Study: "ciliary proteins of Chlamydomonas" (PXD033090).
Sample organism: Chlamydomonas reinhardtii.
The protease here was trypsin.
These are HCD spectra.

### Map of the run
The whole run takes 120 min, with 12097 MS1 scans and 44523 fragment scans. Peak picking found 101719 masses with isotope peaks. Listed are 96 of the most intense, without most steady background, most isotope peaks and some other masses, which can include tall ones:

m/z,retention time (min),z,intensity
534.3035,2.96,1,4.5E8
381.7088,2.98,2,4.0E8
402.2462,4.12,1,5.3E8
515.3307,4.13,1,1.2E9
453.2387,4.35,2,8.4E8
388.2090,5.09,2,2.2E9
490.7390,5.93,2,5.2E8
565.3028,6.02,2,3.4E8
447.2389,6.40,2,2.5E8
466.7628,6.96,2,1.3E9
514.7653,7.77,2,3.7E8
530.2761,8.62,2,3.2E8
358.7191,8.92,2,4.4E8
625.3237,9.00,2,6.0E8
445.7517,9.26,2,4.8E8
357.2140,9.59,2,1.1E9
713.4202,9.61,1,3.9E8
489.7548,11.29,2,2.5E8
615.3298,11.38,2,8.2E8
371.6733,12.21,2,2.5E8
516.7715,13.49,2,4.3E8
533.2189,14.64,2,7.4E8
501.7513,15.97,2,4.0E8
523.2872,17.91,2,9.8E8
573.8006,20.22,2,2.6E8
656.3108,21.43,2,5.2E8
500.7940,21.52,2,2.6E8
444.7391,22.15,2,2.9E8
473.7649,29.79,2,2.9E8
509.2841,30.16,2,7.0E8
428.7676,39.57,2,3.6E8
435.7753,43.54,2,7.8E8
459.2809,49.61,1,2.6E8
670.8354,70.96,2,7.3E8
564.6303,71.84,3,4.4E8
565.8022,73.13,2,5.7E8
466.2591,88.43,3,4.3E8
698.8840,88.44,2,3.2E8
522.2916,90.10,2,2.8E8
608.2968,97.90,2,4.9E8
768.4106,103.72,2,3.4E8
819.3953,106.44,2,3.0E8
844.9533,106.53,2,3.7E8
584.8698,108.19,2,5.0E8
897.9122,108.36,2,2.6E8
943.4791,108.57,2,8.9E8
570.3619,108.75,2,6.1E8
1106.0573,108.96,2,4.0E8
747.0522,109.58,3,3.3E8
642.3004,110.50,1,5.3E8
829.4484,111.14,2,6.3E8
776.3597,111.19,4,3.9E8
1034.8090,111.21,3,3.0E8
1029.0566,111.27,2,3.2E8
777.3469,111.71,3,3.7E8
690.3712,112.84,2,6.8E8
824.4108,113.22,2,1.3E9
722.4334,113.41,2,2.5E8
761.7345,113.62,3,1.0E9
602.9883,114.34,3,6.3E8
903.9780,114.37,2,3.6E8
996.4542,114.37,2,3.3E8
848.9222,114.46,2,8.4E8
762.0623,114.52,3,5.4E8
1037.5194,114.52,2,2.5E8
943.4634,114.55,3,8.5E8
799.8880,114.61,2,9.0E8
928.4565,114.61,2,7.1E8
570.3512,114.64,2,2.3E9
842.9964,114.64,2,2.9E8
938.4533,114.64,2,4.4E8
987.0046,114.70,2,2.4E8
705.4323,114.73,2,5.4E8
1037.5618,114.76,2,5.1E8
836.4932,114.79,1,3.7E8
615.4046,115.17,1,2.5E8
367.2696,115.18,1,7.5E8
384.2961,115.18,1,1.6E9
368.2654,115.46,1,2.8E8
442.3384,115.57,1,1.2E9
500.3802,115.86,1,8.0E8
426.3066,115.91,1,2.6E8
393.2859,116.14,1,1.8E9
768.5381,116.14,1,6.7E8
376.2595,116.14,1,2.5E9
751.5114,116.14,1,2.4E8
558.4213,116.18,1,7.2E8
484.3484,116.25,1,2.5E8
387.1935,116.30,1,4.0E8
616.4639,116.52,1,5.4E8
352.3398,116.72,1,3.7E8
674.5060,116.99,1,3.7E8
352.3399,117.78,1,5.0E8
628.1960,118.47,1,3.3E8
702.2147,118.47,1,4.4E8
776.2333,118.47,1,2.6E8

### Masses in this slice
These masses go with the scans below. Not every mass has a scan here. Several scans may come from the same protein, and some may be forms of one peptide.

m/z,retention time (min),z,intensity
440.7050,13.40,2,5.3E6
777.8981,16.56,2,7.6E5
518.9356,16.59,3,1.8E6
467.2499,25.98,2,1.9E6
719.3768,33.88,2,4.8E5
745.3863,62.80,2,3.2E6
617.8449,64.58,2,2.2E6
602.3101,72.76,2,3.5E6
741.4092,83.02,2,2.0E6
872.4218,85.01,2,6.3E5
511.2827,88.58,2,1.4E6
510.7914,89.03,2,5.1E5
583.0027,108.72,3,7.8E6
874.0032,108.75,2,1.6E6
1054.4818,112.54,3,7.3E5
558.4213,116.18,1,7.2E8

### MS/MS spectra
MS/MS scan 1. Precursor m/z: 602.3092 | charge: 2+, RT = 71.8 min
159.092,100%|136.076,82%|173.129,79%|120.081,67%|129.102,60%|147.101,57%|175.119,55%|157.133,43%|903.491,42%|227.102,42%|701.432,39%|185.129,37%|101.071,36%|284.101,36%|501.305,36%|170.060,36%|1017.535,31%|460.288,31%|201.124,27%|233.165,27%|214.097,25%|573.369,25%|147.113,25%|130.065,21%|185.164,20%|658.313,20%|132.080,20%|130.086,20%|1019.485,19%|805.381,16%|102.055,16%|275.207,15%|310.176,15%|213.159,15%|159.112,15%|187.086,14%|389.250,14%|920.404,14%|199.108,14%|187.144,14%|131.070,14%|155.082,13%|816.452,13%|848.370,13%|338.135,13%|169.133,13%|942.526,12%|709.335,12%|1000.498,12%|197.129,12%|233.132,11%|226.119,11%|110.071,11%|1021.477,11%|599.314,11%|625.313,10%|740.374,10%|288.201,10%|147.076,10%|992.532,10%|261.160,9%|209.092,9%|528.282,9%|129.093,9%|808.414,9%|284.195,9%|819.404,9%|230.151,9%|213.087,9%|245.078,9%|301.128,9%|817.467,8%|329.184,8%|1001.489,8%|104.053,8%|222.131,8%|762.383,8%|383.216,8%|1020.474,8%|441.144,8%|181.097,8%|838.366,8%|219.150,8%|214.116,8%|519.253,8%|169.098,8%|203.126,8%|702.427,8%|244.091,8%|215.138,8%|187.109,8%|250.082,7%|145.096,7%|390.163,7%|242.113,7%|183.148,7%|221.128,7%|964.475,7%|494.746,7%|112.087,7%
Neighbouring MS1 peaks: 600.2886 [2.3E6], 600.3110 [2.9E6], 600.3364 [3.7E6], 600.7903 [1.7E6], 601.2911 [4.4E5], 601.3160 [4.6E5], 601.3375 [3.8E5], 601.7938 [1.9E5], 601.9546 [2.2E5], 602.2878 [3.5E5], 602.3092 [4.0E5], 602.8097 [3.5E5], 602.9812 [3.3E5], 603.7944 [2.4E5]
Fragment matches: 101.071 is imm Q | 112.087 is imm R-NH3 | 159.092 is imm W | 175.119 is y1 | 284.101 is b2-NH3 | 288.201 is y2 | 301.128 is b2 | 389.250 is y3 | 460.288 is y4 | 573.369 is y5 | 701.432 is y6 | 816.452 is y7 | 903.491 is y8 | 1000.498 is y9-NH3 | 1017.535 is y9
First choice: WNSDQLATLR
Probability correct: 99%
Source protein: Cilia- and flagella-associated protein 69 ARM repeats domain-containing protein (CHLRE_03g168200v5, A0A2K3DWV9)

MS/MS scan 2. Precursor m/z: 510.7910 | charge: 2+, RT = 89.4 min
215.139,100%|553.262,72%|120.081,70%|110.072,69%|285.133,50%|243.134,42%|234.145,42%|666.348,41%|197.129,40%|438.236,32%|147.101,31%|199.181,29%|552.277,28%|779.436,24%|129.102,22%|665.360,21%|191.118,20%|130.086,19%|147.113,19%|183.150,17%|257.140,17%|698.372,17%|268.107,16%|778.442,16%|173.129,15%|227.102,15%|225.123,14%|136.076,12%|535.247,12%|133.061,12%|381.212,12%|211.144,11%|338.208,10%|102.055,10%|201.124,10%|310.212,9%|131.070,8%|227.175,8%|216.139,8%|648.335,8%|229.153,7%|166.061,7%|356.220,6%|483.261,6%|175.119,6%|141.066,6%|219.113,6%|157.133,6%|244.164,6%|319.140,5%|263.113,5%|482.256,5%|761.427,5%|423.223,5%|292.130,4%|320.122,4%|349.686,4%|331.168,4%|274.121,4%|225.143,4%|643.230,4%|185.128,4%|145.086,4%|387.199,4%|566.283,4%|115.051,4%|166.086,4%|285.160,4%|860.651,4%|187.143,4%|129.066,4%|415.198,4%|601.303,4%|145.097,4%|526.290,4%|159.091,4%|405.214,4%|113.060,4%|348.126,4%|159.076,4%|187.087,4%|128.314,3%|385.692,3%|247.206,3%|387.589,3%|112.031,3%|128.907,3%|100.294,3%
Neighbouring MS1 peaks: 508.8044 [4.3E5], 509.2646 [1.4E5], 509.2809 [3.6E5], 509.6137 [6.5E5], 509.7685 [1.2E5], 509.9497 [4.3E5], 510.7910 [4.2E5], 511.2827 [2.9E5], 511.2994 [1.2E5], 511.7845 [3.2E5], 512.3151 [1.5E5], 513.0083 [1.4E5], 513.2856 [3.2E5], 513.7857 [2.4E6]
Fragment matches: 102.055 is a1 | 120.081 is imm F | 129.102 is y1-H2O | 130.086 is y1-NH3 | 147.113 is y1 | 215.139 is a2 | 225.123 is b2-H2O | 234.145 is y2 | 243.134 is b2 | 292.130 is GFS internal | 319.140 is NGF internal | 338.208 is b3-H2O | 356.220 is b3 | 381.212 is y3 | 438.236 is y4 | 535.247 is y5-NH3 | 552.277 is y5 | 648.335 is y6-NH3 | 665.360 is y6 | 761.427 is y7-NH3 | 778.442 is y7
First choice: ELLLNGFSK
Probability correct: 99%
Source protein: Cilia- and flagella-associated protein 69 ARM repeats domain-containing protein (CHLRE_03g168200v5, A0A2K3DWV9)

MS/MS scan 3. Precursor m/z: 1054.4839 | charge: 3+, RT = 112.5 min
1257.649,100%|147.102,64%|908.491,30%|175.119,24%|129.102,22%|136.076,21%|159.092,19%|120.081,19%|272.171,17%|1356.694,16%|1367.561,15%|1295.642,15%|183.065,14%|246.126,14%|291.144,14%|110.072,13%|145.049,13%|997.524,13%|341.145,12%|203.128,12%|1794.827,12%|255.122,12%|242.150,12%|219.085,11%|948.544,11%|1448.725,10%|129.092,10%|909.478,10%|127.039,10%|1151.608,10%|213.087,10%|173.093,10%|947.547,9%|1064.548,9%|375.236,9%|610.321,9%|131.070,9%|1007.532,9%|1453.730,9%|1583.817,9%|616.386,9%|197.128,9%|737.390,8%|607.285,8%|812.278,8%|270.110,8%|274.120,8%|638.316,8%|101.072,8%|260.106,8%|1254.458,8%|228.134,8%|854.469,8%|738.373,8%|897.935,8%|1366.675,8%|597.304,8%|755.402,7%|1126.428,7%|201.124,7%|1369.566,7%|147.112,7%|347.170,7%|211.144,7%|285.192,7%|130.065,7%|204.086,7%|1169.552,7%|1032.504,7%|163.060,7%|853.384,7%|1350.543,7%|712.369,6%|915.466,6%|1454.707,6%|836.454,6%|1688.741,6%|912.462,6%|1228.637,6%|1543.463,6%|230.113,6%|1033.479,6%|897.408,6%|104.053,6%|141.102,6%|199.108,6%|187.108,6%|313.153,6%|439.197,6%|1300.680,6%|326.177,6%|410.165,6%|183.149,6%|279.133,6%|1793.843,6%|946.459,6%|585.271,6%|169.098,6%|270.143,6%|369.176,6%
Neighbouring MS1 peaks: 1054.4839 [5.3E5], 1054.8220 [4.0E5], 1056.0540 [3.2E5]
Fragment matches: 101.072 is a2 | 110.072 is imm H | 136.076 is imm Y | 159.092 is imm W | 175.119 is y1 | 230.113 is ASA internal | 242.150 is AAV internal | 270.110 is PDG internal | 341.145 is PDGA internal | 375.236 is y3 | 616.386 is y6 | 812.278 is b9 | 908.491 is y8 | 1126.428 is b11 | 1151.608 is y11 | 1254.458 is b12 | 1295.642 is y13 | 1350.543 is b13-NH3 | 1366.675 is y14 | 1367.561 is b13 | 1453.730 is y15 | 1793.843 is y19
First choice: GAGHDDGSDWQQLPDGASAGSGSVYEAAVSLR isolated at M+1
Probability correct: 90%
Source protein: Cilia- and flagella-associated protein 69 ARM repeats domain-containing protein (CHLRE_03g168200v5, A0A2K3DWV9)

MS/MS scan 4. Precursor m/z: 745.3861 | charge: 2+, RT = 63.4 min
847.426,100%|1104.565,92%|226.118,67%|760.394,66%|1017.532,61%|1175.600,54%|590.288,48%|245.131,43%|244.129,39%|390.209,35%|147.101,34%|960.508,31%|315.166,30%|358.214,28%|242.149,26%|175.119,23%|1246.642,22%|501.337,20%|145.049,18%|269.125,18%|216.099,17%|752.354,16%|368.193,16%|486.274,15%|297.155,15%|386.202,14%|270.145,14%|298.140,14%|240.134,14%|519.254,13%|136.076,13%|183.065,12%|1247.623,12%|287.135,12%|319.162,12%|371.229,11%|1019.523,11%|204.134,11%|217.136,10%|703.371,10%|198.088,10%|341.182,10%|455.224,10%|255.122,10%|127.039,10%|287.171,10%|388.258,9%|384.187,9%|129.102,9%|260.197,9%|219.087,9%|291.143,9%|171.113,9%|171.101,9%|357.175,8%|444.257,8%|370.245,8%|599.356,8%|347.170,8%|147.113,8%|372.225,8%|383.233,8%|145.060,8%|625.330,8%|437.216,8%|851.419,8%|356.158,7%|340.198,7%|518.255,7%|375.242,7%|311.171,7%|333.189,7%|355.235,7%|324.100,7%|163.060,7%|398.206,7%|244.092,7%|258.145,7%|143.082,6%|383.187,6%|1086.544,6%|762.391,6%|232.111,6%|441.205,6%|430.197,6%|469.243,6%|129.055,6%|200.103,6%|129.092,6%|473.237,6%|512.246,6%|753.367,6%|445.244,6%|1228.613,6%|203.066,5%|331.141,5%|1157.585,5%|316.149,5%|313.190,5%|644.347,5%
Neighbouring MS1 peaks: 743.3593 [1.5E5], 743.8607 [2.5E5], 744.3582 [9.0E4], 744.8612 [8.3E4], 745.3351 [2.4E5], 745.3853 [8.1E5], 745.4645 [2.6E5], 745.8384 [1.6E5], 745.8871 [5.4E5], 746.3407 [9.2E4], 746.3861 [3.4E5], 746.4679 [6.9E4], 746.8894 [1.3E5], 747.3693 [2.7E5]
Fragment matches: 143.082 is AA internal | 145.060 is b2 | 171.113 is VA internal | 175.119 is y1 | 198.088 is ASG-H2O internal | 216.099 is ASG internal | 226.118 is b3-H2O | 240.134 is SVA-H2O internal | 242.149 is VAA internal | 244.129 is b3 | 258.145 is SVA internal | 287.135 is AASG internal | 287.171 is a4 | 297.155 is b4-H2O | 315.166 is b4 | 333.189 is y3 | 368.193 is b5-H2O | 371.229 is LSGI internal | 386.202 is b5 | 390.209 is y4 | 445.244 is a6 | 455.224 is b6-H2O | 473.237 is b6 | 512.246 is b7-H2O | 519.254 is y5 | 590.288 is y6 | 625.330 is b8-H2O | 703.371 is y7 | 760.394 is y8 | 847.426 is y9 | 960.508 is y10 | 1017.532 is y11 | 1086.544 is y12-H2O | 1104.565 is y12 | 1157.585 is b14 | 1175.600 is y13 | 1246.642 is y14
First choice: GSVAASGLSGIAEGSAR
Probability correct: 99%
Source protein: Cilia- and flagella-associated protein 69 ARM repeats domain-containing protein (CHLRE_03g168200v5, A0A2K3DWV9)

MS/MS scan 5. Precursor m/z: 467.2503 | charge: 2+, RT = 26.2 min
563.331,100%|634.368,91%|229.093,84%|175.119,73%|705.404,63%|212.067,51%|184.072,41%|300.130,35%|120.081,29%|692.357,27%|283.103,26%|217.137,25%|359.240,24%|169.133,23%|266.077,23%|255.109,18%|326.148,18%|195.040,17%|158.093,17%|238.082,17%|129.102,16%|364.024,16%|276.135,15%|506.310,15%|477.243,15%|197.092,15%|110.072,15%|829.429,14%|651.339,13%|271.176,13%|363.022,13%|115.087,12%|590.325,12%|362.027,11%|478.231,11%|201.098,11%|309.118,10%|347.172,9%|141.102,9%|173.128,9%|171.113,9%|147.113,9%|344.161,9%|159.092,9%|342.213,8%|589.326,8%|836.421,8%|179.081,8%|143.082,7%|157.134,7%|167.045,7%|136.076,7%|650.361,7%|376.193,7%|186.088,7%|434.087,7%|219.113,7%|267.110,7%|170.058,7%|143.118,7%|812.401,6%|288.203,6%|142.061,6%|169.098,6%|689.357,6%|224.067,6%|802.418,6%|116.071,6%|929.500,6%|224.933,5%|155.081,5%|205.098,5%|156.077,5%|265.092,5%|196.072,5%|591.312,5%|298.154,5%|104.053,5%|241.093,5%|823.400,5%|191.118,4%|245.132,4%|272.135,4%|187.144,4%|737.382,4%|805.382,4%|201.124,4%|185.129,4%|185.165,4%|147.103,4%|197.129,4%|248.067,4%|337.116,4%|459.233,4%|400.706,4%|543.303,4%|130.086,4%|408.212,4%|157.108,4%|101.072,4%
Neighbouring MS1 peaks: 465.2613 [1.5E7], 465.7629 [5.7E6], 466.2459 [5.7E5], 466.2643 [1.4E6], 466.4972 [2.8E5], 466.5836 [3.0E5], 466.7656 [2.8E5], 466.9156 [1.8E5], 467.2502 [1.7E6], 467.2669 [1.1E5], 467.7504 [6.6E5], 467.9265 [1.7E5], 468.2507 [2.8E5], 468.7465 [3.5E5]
Fragment matches: 115.087 is AA-CO internal | 120.081 is imm F | 143.082 is AA internal | 157.108 is y1-H2O | 157.134 is AI-CO internal | 158.093 is y1-NH3 | 175.119 is y1 | 185.129 is AI internal | 186.088 is NA internal | 191.118 is FA-CO internal | 201.098 is a2 | 205.098 is GF internal | 212.067 is b2-NH3 | 219.113 is FA internal | 229.093 is b2 | 271.176 is y2-NH3 | 272.135 is a3 | 276.135 is AGF internal | 283.103 is b3-NH3 | 288.203 is y2 | 300.130 is b3 | 342.213 is y3-NH3 | 347.172 is AAGF internal | 359.240 is y3 | 506.310 is y4 | 563.331 is y5 | 634.368 is y6 | 705.404 is y7 | 802.418 is y8-NH3
First choice: NNAAGFAIR
Probability correct: 99%
Source protein: Cilia- and flagella-associated protein 69 ARM repeats domain-containing protein (CHLRE_03g168200v5, A0A2K3DWV9)

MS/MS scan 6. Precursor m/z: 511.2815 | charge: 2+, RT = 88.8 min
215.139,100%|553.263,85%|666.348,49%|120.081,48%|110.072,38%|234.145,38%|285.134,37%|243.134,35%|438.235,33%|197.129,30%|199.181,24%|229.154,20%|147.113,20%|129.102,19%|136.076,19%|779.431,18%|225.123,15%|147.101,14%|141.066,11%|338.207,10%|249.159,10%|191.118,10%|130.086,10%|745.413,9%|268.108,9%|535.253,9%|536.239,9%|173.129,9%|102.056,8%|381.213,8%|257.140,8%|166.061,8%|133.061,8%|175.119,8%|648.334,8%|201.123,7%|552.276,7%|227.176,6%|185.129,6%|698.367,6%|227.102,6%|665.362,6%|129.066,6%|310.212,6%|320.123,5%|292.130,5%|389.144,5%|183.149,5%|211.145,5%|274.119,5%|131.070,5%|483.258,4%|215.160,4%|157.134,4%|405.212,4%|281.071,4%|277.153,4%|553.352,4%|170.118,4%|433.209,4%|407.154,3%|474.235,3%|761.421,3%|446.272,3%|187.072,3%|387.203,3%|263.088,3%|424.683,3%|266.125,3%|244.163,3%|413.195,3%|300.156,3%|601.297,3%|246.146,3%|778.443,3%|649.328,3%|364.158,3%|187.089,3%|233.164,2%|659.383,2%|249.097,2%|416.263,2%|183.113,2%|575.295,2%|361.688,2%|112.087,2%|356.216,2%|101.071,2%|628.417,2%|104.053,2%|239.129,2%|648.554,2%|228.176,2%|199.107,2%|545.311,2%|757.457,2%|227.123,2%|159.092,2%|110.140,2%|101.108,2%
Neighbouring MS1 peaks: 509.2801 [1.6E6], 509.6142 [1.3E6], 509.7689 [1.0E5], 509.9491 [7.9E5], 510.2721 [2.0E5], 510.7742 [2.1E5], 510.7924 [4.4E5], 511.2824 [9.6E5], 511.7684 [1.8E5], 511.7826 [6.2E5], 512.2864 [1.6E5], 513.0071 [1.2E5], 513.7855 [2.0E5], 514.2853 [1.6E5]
Against scan 2, the neutral mass is about 0.98 Da heavier. The peaks in common include scan 2's b2, b3, y1, y2, y3 and y4. Moved by the same mass: scan 2's y5 to 553.263, y6 to 666.348, y7 to 779.431.
Fragment matches: 101.108 is imm K | 102.056 is a1 | 120.081 is imm F | 129.102 is y1-H2O | 130.086 is y1-NH3 | 147.113 is y1 | 199.181 is LL-CO internal | 215.139 is a2 | 225.123 is b2-H2O | 227.176 is LL internal | 234.145 is y2 | 243.134 is b2 | 274.119 is GFS-H2O internal | 292.130 is GFS internal | 320.123 is N[+0.9840]GF internal | 338.207 is b3-H2O | 356.216 is b3 | 381.213 is y3 | 407.154 is N[+0.9840]GFS internal | 433.209 is LN[+0.9840]GF internal | 438.235 is y4 | 535.253 is y5-H2O | 536.239 is y5-NH3 | 553.263 is y5 | 648.334 is y6-H2O | 649.328 is y6-NH3 | 666.348 is y6 | 761.421 is y7-H2O | 779.431 is y7
First choice: ELLLN[+0.9840]GFSK
Probability correct: 99%
Source protein: Cilia- and flagella-associated protein 69 ARM repeats domain-containing protein (CHLRE_03g168200v5, A0A2K3DWV9)

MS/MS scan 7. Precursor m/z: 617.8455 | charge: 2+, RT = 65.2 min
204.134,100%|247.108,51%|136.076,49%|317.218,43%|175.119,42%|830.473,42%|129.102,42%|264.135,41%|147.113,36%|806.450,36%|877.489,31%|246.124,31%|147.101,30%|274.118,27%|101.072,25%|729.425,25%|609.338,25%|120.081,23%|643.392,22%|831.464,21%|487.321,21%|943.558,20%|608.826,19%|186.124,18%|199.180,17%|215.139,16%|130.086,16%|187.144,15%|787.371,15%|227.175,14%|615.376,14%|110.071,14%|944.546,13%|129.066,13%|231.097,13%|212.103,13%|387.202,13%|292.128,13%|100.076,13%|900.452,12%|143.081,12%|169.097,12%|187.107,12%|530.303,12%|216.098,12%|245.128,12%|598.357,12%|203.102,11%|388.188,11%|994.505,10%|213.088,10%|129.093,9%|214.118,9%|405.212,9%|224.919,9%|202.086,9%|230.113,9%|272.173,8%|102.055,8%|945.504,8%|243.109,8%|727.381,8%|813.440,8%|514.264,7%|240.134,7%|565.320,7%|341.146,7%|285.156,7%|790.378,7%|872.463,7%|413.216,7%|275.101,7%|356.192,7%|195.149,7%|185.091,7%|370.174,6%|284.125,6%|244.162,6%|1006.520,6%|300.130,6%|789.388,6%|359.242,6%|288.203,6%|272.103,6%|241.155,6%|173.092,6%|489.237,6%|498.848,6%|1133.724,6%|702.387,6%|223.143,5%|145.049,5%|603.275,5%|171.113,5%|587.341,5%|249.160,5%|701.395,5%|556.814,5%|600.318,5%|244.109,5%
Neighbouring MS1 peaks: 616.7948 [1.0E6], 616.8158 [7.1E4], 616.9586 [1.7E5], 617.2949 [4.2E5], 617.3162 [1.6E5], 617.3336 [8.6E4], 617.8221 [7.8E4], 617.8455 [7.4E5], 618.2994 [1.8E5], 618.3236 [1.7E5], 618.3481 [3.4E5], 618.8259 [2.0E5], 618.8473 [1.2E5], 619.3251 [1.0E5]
Fragment matches: 101.072 is a1 | 129.102 is y1-H2O | 130.086 is y1-NH3 | 136.076 is imm Y | 147.113 is y1 | 171.113 is GL internal | 186.124 is y2-H2O | 187.107 is y2-NH3 | 187.144 is LT-CO internal | 199.180 is LL-CO internal | 204.134 is y2 | 215.139 is LT internal | 216.098 is TN internal | 227.175 is LL internal | 243.109 is NQ internal | 244.162 is y5(2+) | 264.135 is a2 | 274.118 is b2-H2O | 275.101 is b2-NH3 | 292.128 is b2 | 300.130 is NQG internal | 317.218 is y3 | 387.202 is b3-H2O | 388.188 is b3-NH3 | 405.212 is b3 | 413.216 is NQGL internal | 487.321 is y5 | 489.237 is b4-NH3 | 598.357 is y6-NH3 | 603.275 is b5-NH3 | 615.376 is y6 | 729.425 is y7 | 787.371 is b7-H2O | 813.440 is y8-NH3 | 830.473 is y8 | 900.452 is b8-H2O | 943.558 is y9
First choice: QYLTNQGLLGK
Probability correct: 99%
Source protein: Cilia- and flagella-associated protein 69 ARM repeats domain-containing protein (CHLRE_03g168200v5, A0A2K3DWV9)

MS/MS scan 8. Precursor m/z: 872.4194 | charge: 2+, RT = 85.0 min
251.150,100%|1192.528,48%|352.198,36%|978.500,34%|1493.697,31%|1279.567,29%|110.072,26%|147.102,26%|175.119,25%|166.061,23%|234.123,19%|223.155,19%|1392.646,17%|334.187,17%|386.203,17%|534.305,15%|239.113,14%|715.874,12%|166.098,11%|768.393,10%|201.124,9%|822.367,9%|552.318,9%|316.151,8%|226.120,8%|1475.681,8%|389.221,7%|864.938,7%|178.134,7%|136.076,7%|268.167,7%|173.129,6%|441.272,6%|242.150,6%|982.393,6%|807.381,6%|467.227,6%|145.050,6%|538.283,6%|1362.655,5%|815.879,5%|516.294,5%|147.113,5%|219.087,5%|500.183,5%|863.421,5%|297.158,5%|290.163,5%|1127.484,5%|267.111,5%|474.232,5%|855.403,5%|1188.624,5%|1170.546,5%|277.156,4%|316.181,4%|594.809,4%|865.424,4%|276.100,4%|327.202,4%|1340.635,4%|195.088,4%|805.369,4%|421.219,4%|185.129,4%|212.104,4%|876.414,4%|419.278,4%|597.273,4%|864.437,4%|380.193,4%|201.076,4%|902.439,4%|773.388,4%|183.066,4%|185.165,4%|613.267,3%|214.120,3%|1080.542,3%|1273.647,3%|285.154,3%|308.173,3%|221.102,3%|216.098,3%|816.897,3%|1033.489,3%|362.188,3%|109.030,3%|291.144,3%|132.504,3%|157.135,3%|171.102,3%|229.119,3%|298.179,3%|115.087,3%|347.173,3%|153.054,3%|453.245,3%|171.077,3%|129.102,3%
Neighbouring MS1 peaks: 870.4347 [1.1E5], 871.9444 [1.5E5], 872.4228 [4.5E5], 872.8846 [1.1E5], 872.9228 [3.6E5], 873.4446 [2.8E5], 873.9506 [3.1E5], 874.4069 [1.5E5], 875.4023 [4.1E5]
Fragment matches: 110.072 is imm H | 136.076 is imm Y | 173.129 is LS-CO internal | 175.119 is y1 | 201.124 is LS internal | 221.102 is HT-H2O internal | 223.155 is a2 | 239.113 is HT internal | 251.150 is b2 | 298.179 is LSP internal | 334.187 is b3-H2O | 352.198 is b3 | 467.227 is y3 | 534.305 is b5-H2O | 552.318 is b5 | 597.273 is PLC[+57.0215]PE internal | 815.879 is y13(2+) | 822.367 is y6 | 863.421 is parent-H2O(2+) | 982.393 is y7 | 1192.528 is y9 | 1279.567 is y10 | 1392.646 is y11 | 1475.681 is y12-H2O | 1493.697 is y12
First choice: LHTLSPLC[+57.0215]PEEYER
Probability correct: 90%
Source protein: Cilia- and flagella-associated protein 69 ARM repeats domain-containing protein (CHLRE_03g168200v5, A0A2K3DWV9)

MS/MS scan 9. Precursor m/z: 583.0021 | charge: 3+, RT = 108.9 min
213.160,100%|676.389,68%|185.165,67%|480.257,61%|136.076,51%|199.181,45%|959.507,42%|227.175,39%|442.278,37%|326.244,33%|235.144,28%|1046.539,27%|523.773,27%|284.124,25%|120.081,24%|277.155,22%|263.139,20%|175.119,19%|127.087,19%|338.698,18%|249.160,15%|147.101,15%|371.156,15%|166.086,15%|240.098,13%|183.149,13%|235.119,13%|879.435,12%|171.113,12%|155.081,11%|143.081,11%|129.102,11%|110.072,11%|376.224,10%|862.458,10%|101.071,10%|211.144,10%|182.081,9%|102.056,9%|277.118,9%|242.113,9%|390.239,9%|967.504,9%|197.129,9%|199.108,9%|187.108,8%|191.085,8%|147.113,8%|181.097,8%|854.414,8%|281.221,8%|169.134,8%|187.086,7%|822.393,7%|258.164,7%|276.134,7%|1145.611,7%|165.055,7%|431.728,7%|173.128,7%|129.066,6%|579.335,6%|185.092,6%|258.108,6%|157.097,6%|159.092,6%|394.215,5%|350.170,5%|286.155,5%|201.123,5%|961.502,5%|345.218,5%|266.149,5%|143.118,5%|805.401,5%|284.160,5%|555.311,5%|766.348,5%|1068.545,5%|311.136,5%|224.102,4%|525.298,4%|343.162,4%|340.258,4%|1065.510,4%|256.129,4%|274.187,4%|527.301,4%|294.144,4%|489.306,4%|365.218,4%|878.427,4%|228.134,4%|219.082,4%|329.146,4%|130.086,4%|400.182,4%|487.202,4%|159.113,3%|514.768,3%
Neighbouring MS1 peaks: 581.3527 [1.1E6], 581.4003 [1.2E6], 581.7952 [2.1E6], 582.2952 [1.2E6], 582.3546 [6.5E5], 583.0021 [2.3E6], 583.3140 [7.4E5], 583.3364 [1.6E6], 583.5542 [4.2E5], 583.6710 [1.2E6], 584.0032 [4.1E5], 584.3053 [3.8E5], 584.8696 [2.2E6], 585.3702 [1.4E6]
Fragment matches: 102.056 is imm E | 110.072 is imm H | 127.087 is PG-CO internal | 136.076 is imm Y | 143.118 is AV-CO internal | 155.081 is PG internal | 157.097 is SP-CO internal | 159.113 is VS-CO internal | 171.113 is AV internal | 175.119 is y1 | 185.092 is SP internal | 185.165 is a2 | 187.108 is VS internal | 199.181 is LL-CO internal | 213.160 is b2 | 224.102 is SPG-H2O internal | 227.175 is LL internal | 235.119 is PH internal | 235.144 is YV-CO internal | 242.113 is SPG internal | 249.160 is LY-CO internal | 263.139 is YV internal | 266.149 is VSP-H2O internal | 274.187 is y2 | 277.155 is LY internal | 284.124 is PGE internal | 284.160 is VSP internal | 326.244 is b3 | 338.698 is y6(2+) | 340.258 is LLL internal | 350.170 is YVS internal | 371.156 is SPGE internal | 376.224 is LYV internal | 390.239 is LLY internal | 394.215 is y7-H2O(2+) | 431.728 is y8(2+) | 442.278 is y4 | 480.257 is y9(2+) | 489.306 is LLYV internal | 514.768 is y10-H2O(2+) | 523.773 is y10(2+) | 579.335 is y5 | 676.389 is y6 | 862.458 is y8 | 959.507 is y9 | 1046.539 is y10 | 1145.611 is y11
First choice: VLLLYVSPGEPHPAVR
Probability correct: 99%
Source protein: Cilia- and flagella-associated protein 69 ARM repeats domain-containing protein (CHLRE_03g168200v5, A0A2K3DWV9)

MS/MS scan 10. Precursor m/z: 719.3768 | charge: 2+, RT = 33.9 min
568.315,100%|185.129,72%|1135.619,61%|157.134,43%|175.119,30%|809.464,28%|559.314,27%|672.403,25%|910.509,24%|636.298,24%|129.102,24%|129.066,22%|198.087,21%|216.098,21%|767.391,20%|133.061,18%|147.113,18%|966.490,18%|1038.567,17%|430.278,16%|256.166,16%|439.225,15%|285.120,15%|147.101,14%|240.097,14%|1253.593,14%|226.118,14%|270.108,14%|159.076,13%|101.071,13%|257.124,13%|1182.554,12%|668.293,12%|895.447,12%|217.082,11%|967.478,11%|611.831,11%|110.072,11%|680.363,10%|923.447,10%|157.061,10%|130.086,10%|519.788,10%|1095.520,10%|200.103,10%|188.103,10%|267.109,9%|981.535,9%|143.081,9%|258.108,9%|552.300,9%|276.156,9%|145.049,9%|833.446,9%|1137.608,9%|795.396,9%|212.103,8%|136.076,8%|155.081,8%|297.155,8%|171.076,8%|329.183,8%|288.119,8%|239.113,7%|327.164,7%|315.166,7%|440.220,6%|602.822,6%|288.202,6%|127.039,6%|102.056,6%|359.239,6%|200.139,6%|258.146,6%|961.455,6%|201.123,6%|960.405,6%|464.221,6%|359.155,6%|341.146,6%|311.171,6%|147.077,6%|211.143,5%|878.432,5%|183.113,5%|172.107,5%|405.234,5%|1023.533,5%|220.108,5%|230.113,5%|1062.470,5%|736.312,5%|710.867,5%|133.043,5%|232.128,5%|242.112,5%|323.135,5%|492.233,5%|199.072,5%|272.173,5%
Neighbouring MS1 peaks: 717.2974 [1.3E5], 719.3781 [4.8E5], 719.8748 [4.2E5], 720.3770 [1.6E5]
Fragment matches: 101.071 is a2 | 102.056 is imm E | 110.072 is imm H | 129.066 is b2 | 175.119 is y1 | 188.103 is a3 | 198.087 is b3-H2O | 212.103 is GAT-H2O internal | 216.098 is b3 | 226.118 is PGA internal | 230.113 is GAT internal | 242.112 is SPG internal | 256.166 is AAL internal | 285.120 is b4-H2O | 288.202 is y2 | 327.164 is PGAT internal | 359.239 is y3 | 405.234 is y7(2+) | 430.278 is y4 | 440.220 is b10(2+) | 464.221 is PGATH internal | 519.788 is y10(2+) | 559.314 is y5 | 568.315 is y11(2+) | 602.822 is y12-H2O(2+) | 611.831 is y12(2+) | 672.403 is y6 | 710.867 is parent-NH3(2+) | 809.464 is y7 | 910.509 is y8 | 981.535 is y9 | 1038.567 is y10 | 1135.619 is y11
First choice: AGSSPGATHLEAALR
Probability correct: 99%
Source protein: Cilia- and flagella-associated protein 69 ARM repeats domain-containing protein (CHLRE_03g168200v5, A0A2K3DWV9)

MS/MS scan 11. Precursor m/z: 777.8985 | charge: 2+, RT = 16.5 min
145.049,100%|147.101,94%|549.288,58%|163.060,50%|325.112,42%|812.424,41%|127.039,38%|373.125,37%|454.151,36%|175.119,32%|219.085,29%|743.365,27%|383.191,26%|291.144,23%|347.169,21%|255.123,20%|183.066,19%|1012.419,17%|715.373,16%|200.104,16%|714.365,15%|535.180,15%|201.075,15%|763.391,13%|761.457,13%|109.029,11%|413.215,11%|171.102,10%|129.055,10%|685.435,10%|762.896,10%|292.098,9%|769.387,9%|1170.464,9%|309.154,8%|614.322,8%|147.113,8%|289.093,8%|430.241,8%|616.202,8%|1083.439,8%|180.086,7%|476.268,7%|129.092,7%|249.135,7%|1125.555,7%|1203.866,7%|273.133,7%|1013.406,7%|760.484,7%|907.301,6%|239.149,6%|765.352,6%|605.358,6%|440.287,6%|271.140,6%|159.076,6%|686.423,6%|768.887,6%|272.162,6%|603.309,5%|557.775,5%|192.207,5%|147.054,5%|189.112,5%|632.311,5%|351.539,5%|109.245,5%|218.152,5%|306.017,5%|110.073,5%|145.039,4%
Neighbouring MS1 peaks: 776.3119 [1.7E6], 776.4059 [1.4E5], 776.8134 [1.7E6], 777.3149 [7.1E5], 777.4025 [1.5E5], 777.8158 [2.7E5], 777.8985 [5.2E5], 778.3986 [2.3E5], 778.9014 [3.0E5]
Fragment matches: 159.076 is b2 | 175.119 is y1 | 272.162 is b3 | 383.191 is PPTS internal | 413.215 is y4-NH3 | 430.241 is y4 | 549.288 is y10(2+) | 614.322 is b6 | 715.373 is y7 | 743.365 is b7 | 768.887 is parent-H2O(2+) | 769.387 is parent-NH3(2+) | 812.424 is y8 | 1125.555 is b11
First choice: SALADREPPTSPSAR
Probability correct: 99%
Source protein: Cilia- and flagella-associated protein 69 ARM repeats domain-containing protein (CHLRE_03g168200v5, A0A2K3DWV9)

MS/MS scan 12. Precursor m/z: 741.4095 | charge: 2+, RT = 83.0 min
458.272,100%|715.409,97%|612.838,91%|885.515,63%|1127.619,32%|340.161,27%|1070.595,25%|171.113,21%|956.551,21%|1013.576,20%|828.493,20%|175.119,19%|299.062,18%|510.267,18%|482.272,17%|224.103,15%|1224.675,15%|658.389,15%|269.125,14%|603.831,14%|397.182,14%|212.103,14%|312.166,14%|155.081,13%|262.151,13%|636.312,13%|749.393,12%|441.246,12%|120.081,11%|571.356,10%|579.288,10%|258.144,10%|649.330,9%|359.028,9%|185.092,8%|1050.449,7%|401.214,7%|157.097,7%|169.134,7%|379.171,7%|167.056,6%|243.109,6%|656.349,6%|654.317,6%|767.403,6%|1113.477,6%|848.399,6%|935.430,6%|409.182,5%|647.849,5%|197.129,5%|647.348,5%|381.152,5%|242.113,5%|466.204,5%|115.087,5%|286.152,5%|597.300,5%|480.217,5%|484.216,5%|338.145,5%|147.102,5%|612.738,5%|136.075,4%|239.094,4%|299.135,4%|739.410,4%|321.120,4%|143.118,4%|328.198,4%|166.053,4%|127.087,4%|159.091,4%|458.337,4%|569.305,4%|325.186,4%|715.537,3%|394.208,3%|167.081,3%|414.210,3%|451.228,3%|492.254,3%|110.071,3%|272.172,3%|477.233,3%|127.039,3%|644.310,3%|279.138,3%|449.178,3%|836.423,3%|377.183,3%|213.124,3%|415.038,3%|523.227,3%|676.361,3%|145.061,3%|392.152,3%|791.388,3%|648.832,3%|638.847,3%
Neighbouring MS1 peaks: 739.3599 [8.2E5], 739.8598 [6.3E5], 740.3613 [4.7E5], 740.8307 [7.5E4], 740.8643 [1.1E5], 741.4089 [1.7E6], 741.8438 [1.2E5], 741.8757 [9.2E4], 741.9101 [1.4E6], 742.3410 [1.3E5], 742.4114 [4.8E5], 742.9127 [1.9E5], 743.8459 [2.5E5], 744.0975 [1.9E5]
Fragment matches: 127.087 is PG-CO internal | 143.118 is a2 | 145.061 is GS internal | 155.081 is PG internal | 157.097 is SP-CO internal | 167.081 is SP-H2O internal | 169.134 is PV-CO internal | 171.113 is b2 | 175.119 is y1 | 185.092 is SP internal | 197.129 is PV internal | 212.103 is PGG internal | 224.103 is GSP-H2O internal | 242.113 is GSP internal | 243.109 is GGGA internal | 258.144 is b3 | 262.151 is y2 | 269.125 is PGGG internal | 299.135 is GSPG internal | 340.161 is PGGGA internal | 394.208 is b5-H2O | 397.182 is PGGGAG internal | 441.246 is y4-NH3 | 451.228 is b6-H2O | 458.272 is y4 | 569.305 is a8 | 571.356 is y5 | 579.288 is b8-H2O | 597.300 is b8 | 603.831 is y14-H2O(2+) | 612.838 is y14(2+) | 636.312 is b9-H2O | 647.348 is y15-H2O(2+) | 647.849 is y15-H2O(2+) iso1 | 654.317 is b9 | 656.349 is y15(2+) | 658.389 is y6 | 715.409 is y7 | 739.410 is a10 | 749.393 is b10-H2O | 767.403 is b10 | 828.493 is y8 | 885.515 is y9 | 956.551 is y10 | 1013.576 is y11 | 1070.595 is y12 | 1127.619 is y13 | 1224.675 is y14
First choice: LGSPGGGAGIGSIPVSR
Probability correct: 99%
Source protein: Cilia- and flagella-associated protein 69 ARM repeats domain-containing protein (CHLRE_03g168200v5, A0A2K3DWV9)

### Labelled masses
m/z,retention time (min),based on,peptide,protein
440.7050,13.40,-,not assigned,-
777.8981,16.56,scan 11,SALADREPPTSPSAR,Cilia- and flagella-associated protein 69 ARM repeats domain-containing protein (A0A2K3DWV9)
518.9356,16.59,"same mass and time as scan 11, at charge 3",SALADREPPTSPSAR,Cilia- and flagella-associated protein 69 ARM repeats domain-containing protein (A0A2K3DWV9)
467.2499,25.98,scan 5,NNAAGFAIR,Cilia- and flagella-associated protein 69 ARM repeats domain-containing protein (A0A2K3DWV9)
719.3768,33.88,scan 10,AGSSPGATHLEAALR,Cilia- and flagella-associated protein 69 ARM repeats domain-containing protein (A0A2K3DWV9)
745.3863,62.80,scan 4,GSVAASGLSGIAEGSAR,Cilia- and flagella-associated protein 69 ARM repeats domain-containing protein (A0A2K3DWV9)
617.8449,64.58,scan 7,QYLTNQGLLGK,Cilia- and flagella-associated protein 69 ARM repeats domain-containing protein (A0A2K3DWV9)
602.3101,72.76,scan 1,WNSDQLATLR,Cilia- and flagella-associated protein 69 ARM repeats domain-containing protein (A0A2K3DWV9)
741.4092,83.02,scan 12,LGSPGGGAGIGSIPVSR,Cilia- and flagella-associated protein 69 ARM repeats domain-containing protein (A0A2K3DWV9)
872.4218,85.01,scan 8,LHTLSPLC[+57.0215]PEEYER,Cilia- and flagella-associated protein 69 ARM repeats domain-containing protein (A0A2K3DWV9)
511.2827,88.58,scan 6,ELLLN[+0.9840]GFSK,Cilia- and flagella-associated protein 69 ARM repeats domain-containing protein (A0A2K3DWV9)
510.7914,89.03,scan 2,ELLLNGFSK,Cilia- and flagella-associated protein 69 ARM repeats domain-containing protein (A0A2K3DWV9)
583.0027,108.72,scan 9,VLLLYVSPGEPHPAVR,Cilia- and flagella-associated protein 69 ARM repeats domain-containing protein (A0A2K3DWV9)
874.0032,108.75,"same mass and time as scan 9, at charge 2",VLLLYVSPGEPHPAVR,Cilia- and flagella-associated protein 69 ARM repeats domain-containing protein (A0A2K3DWV9)
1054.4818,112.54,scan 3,GAGHDDGSDWQQLPDGASAGSGSVYEAAVSLR isolated at M+1,Cilia- and flagella-associated protein 69 ARM repeats domain-containing protein (A0A2K3DWV9)
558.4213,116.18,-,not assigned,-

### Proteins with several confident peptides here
- Scans 1, 2, 3, 4, 5, 6, 7, 8, 9, 10, 11 and 12: 11 peptides of Cilia- and flagella-associated protein 69 ARM repeats domain-containing protein (CHLRE_03g168200v5, A0A2K3DWV9). These scans cover residues 45-53, 163-173, 187-201, 361-394, 414-445, 510-518, 612-627, 629-638, 645-658 and 669-683 of its 1102 residues.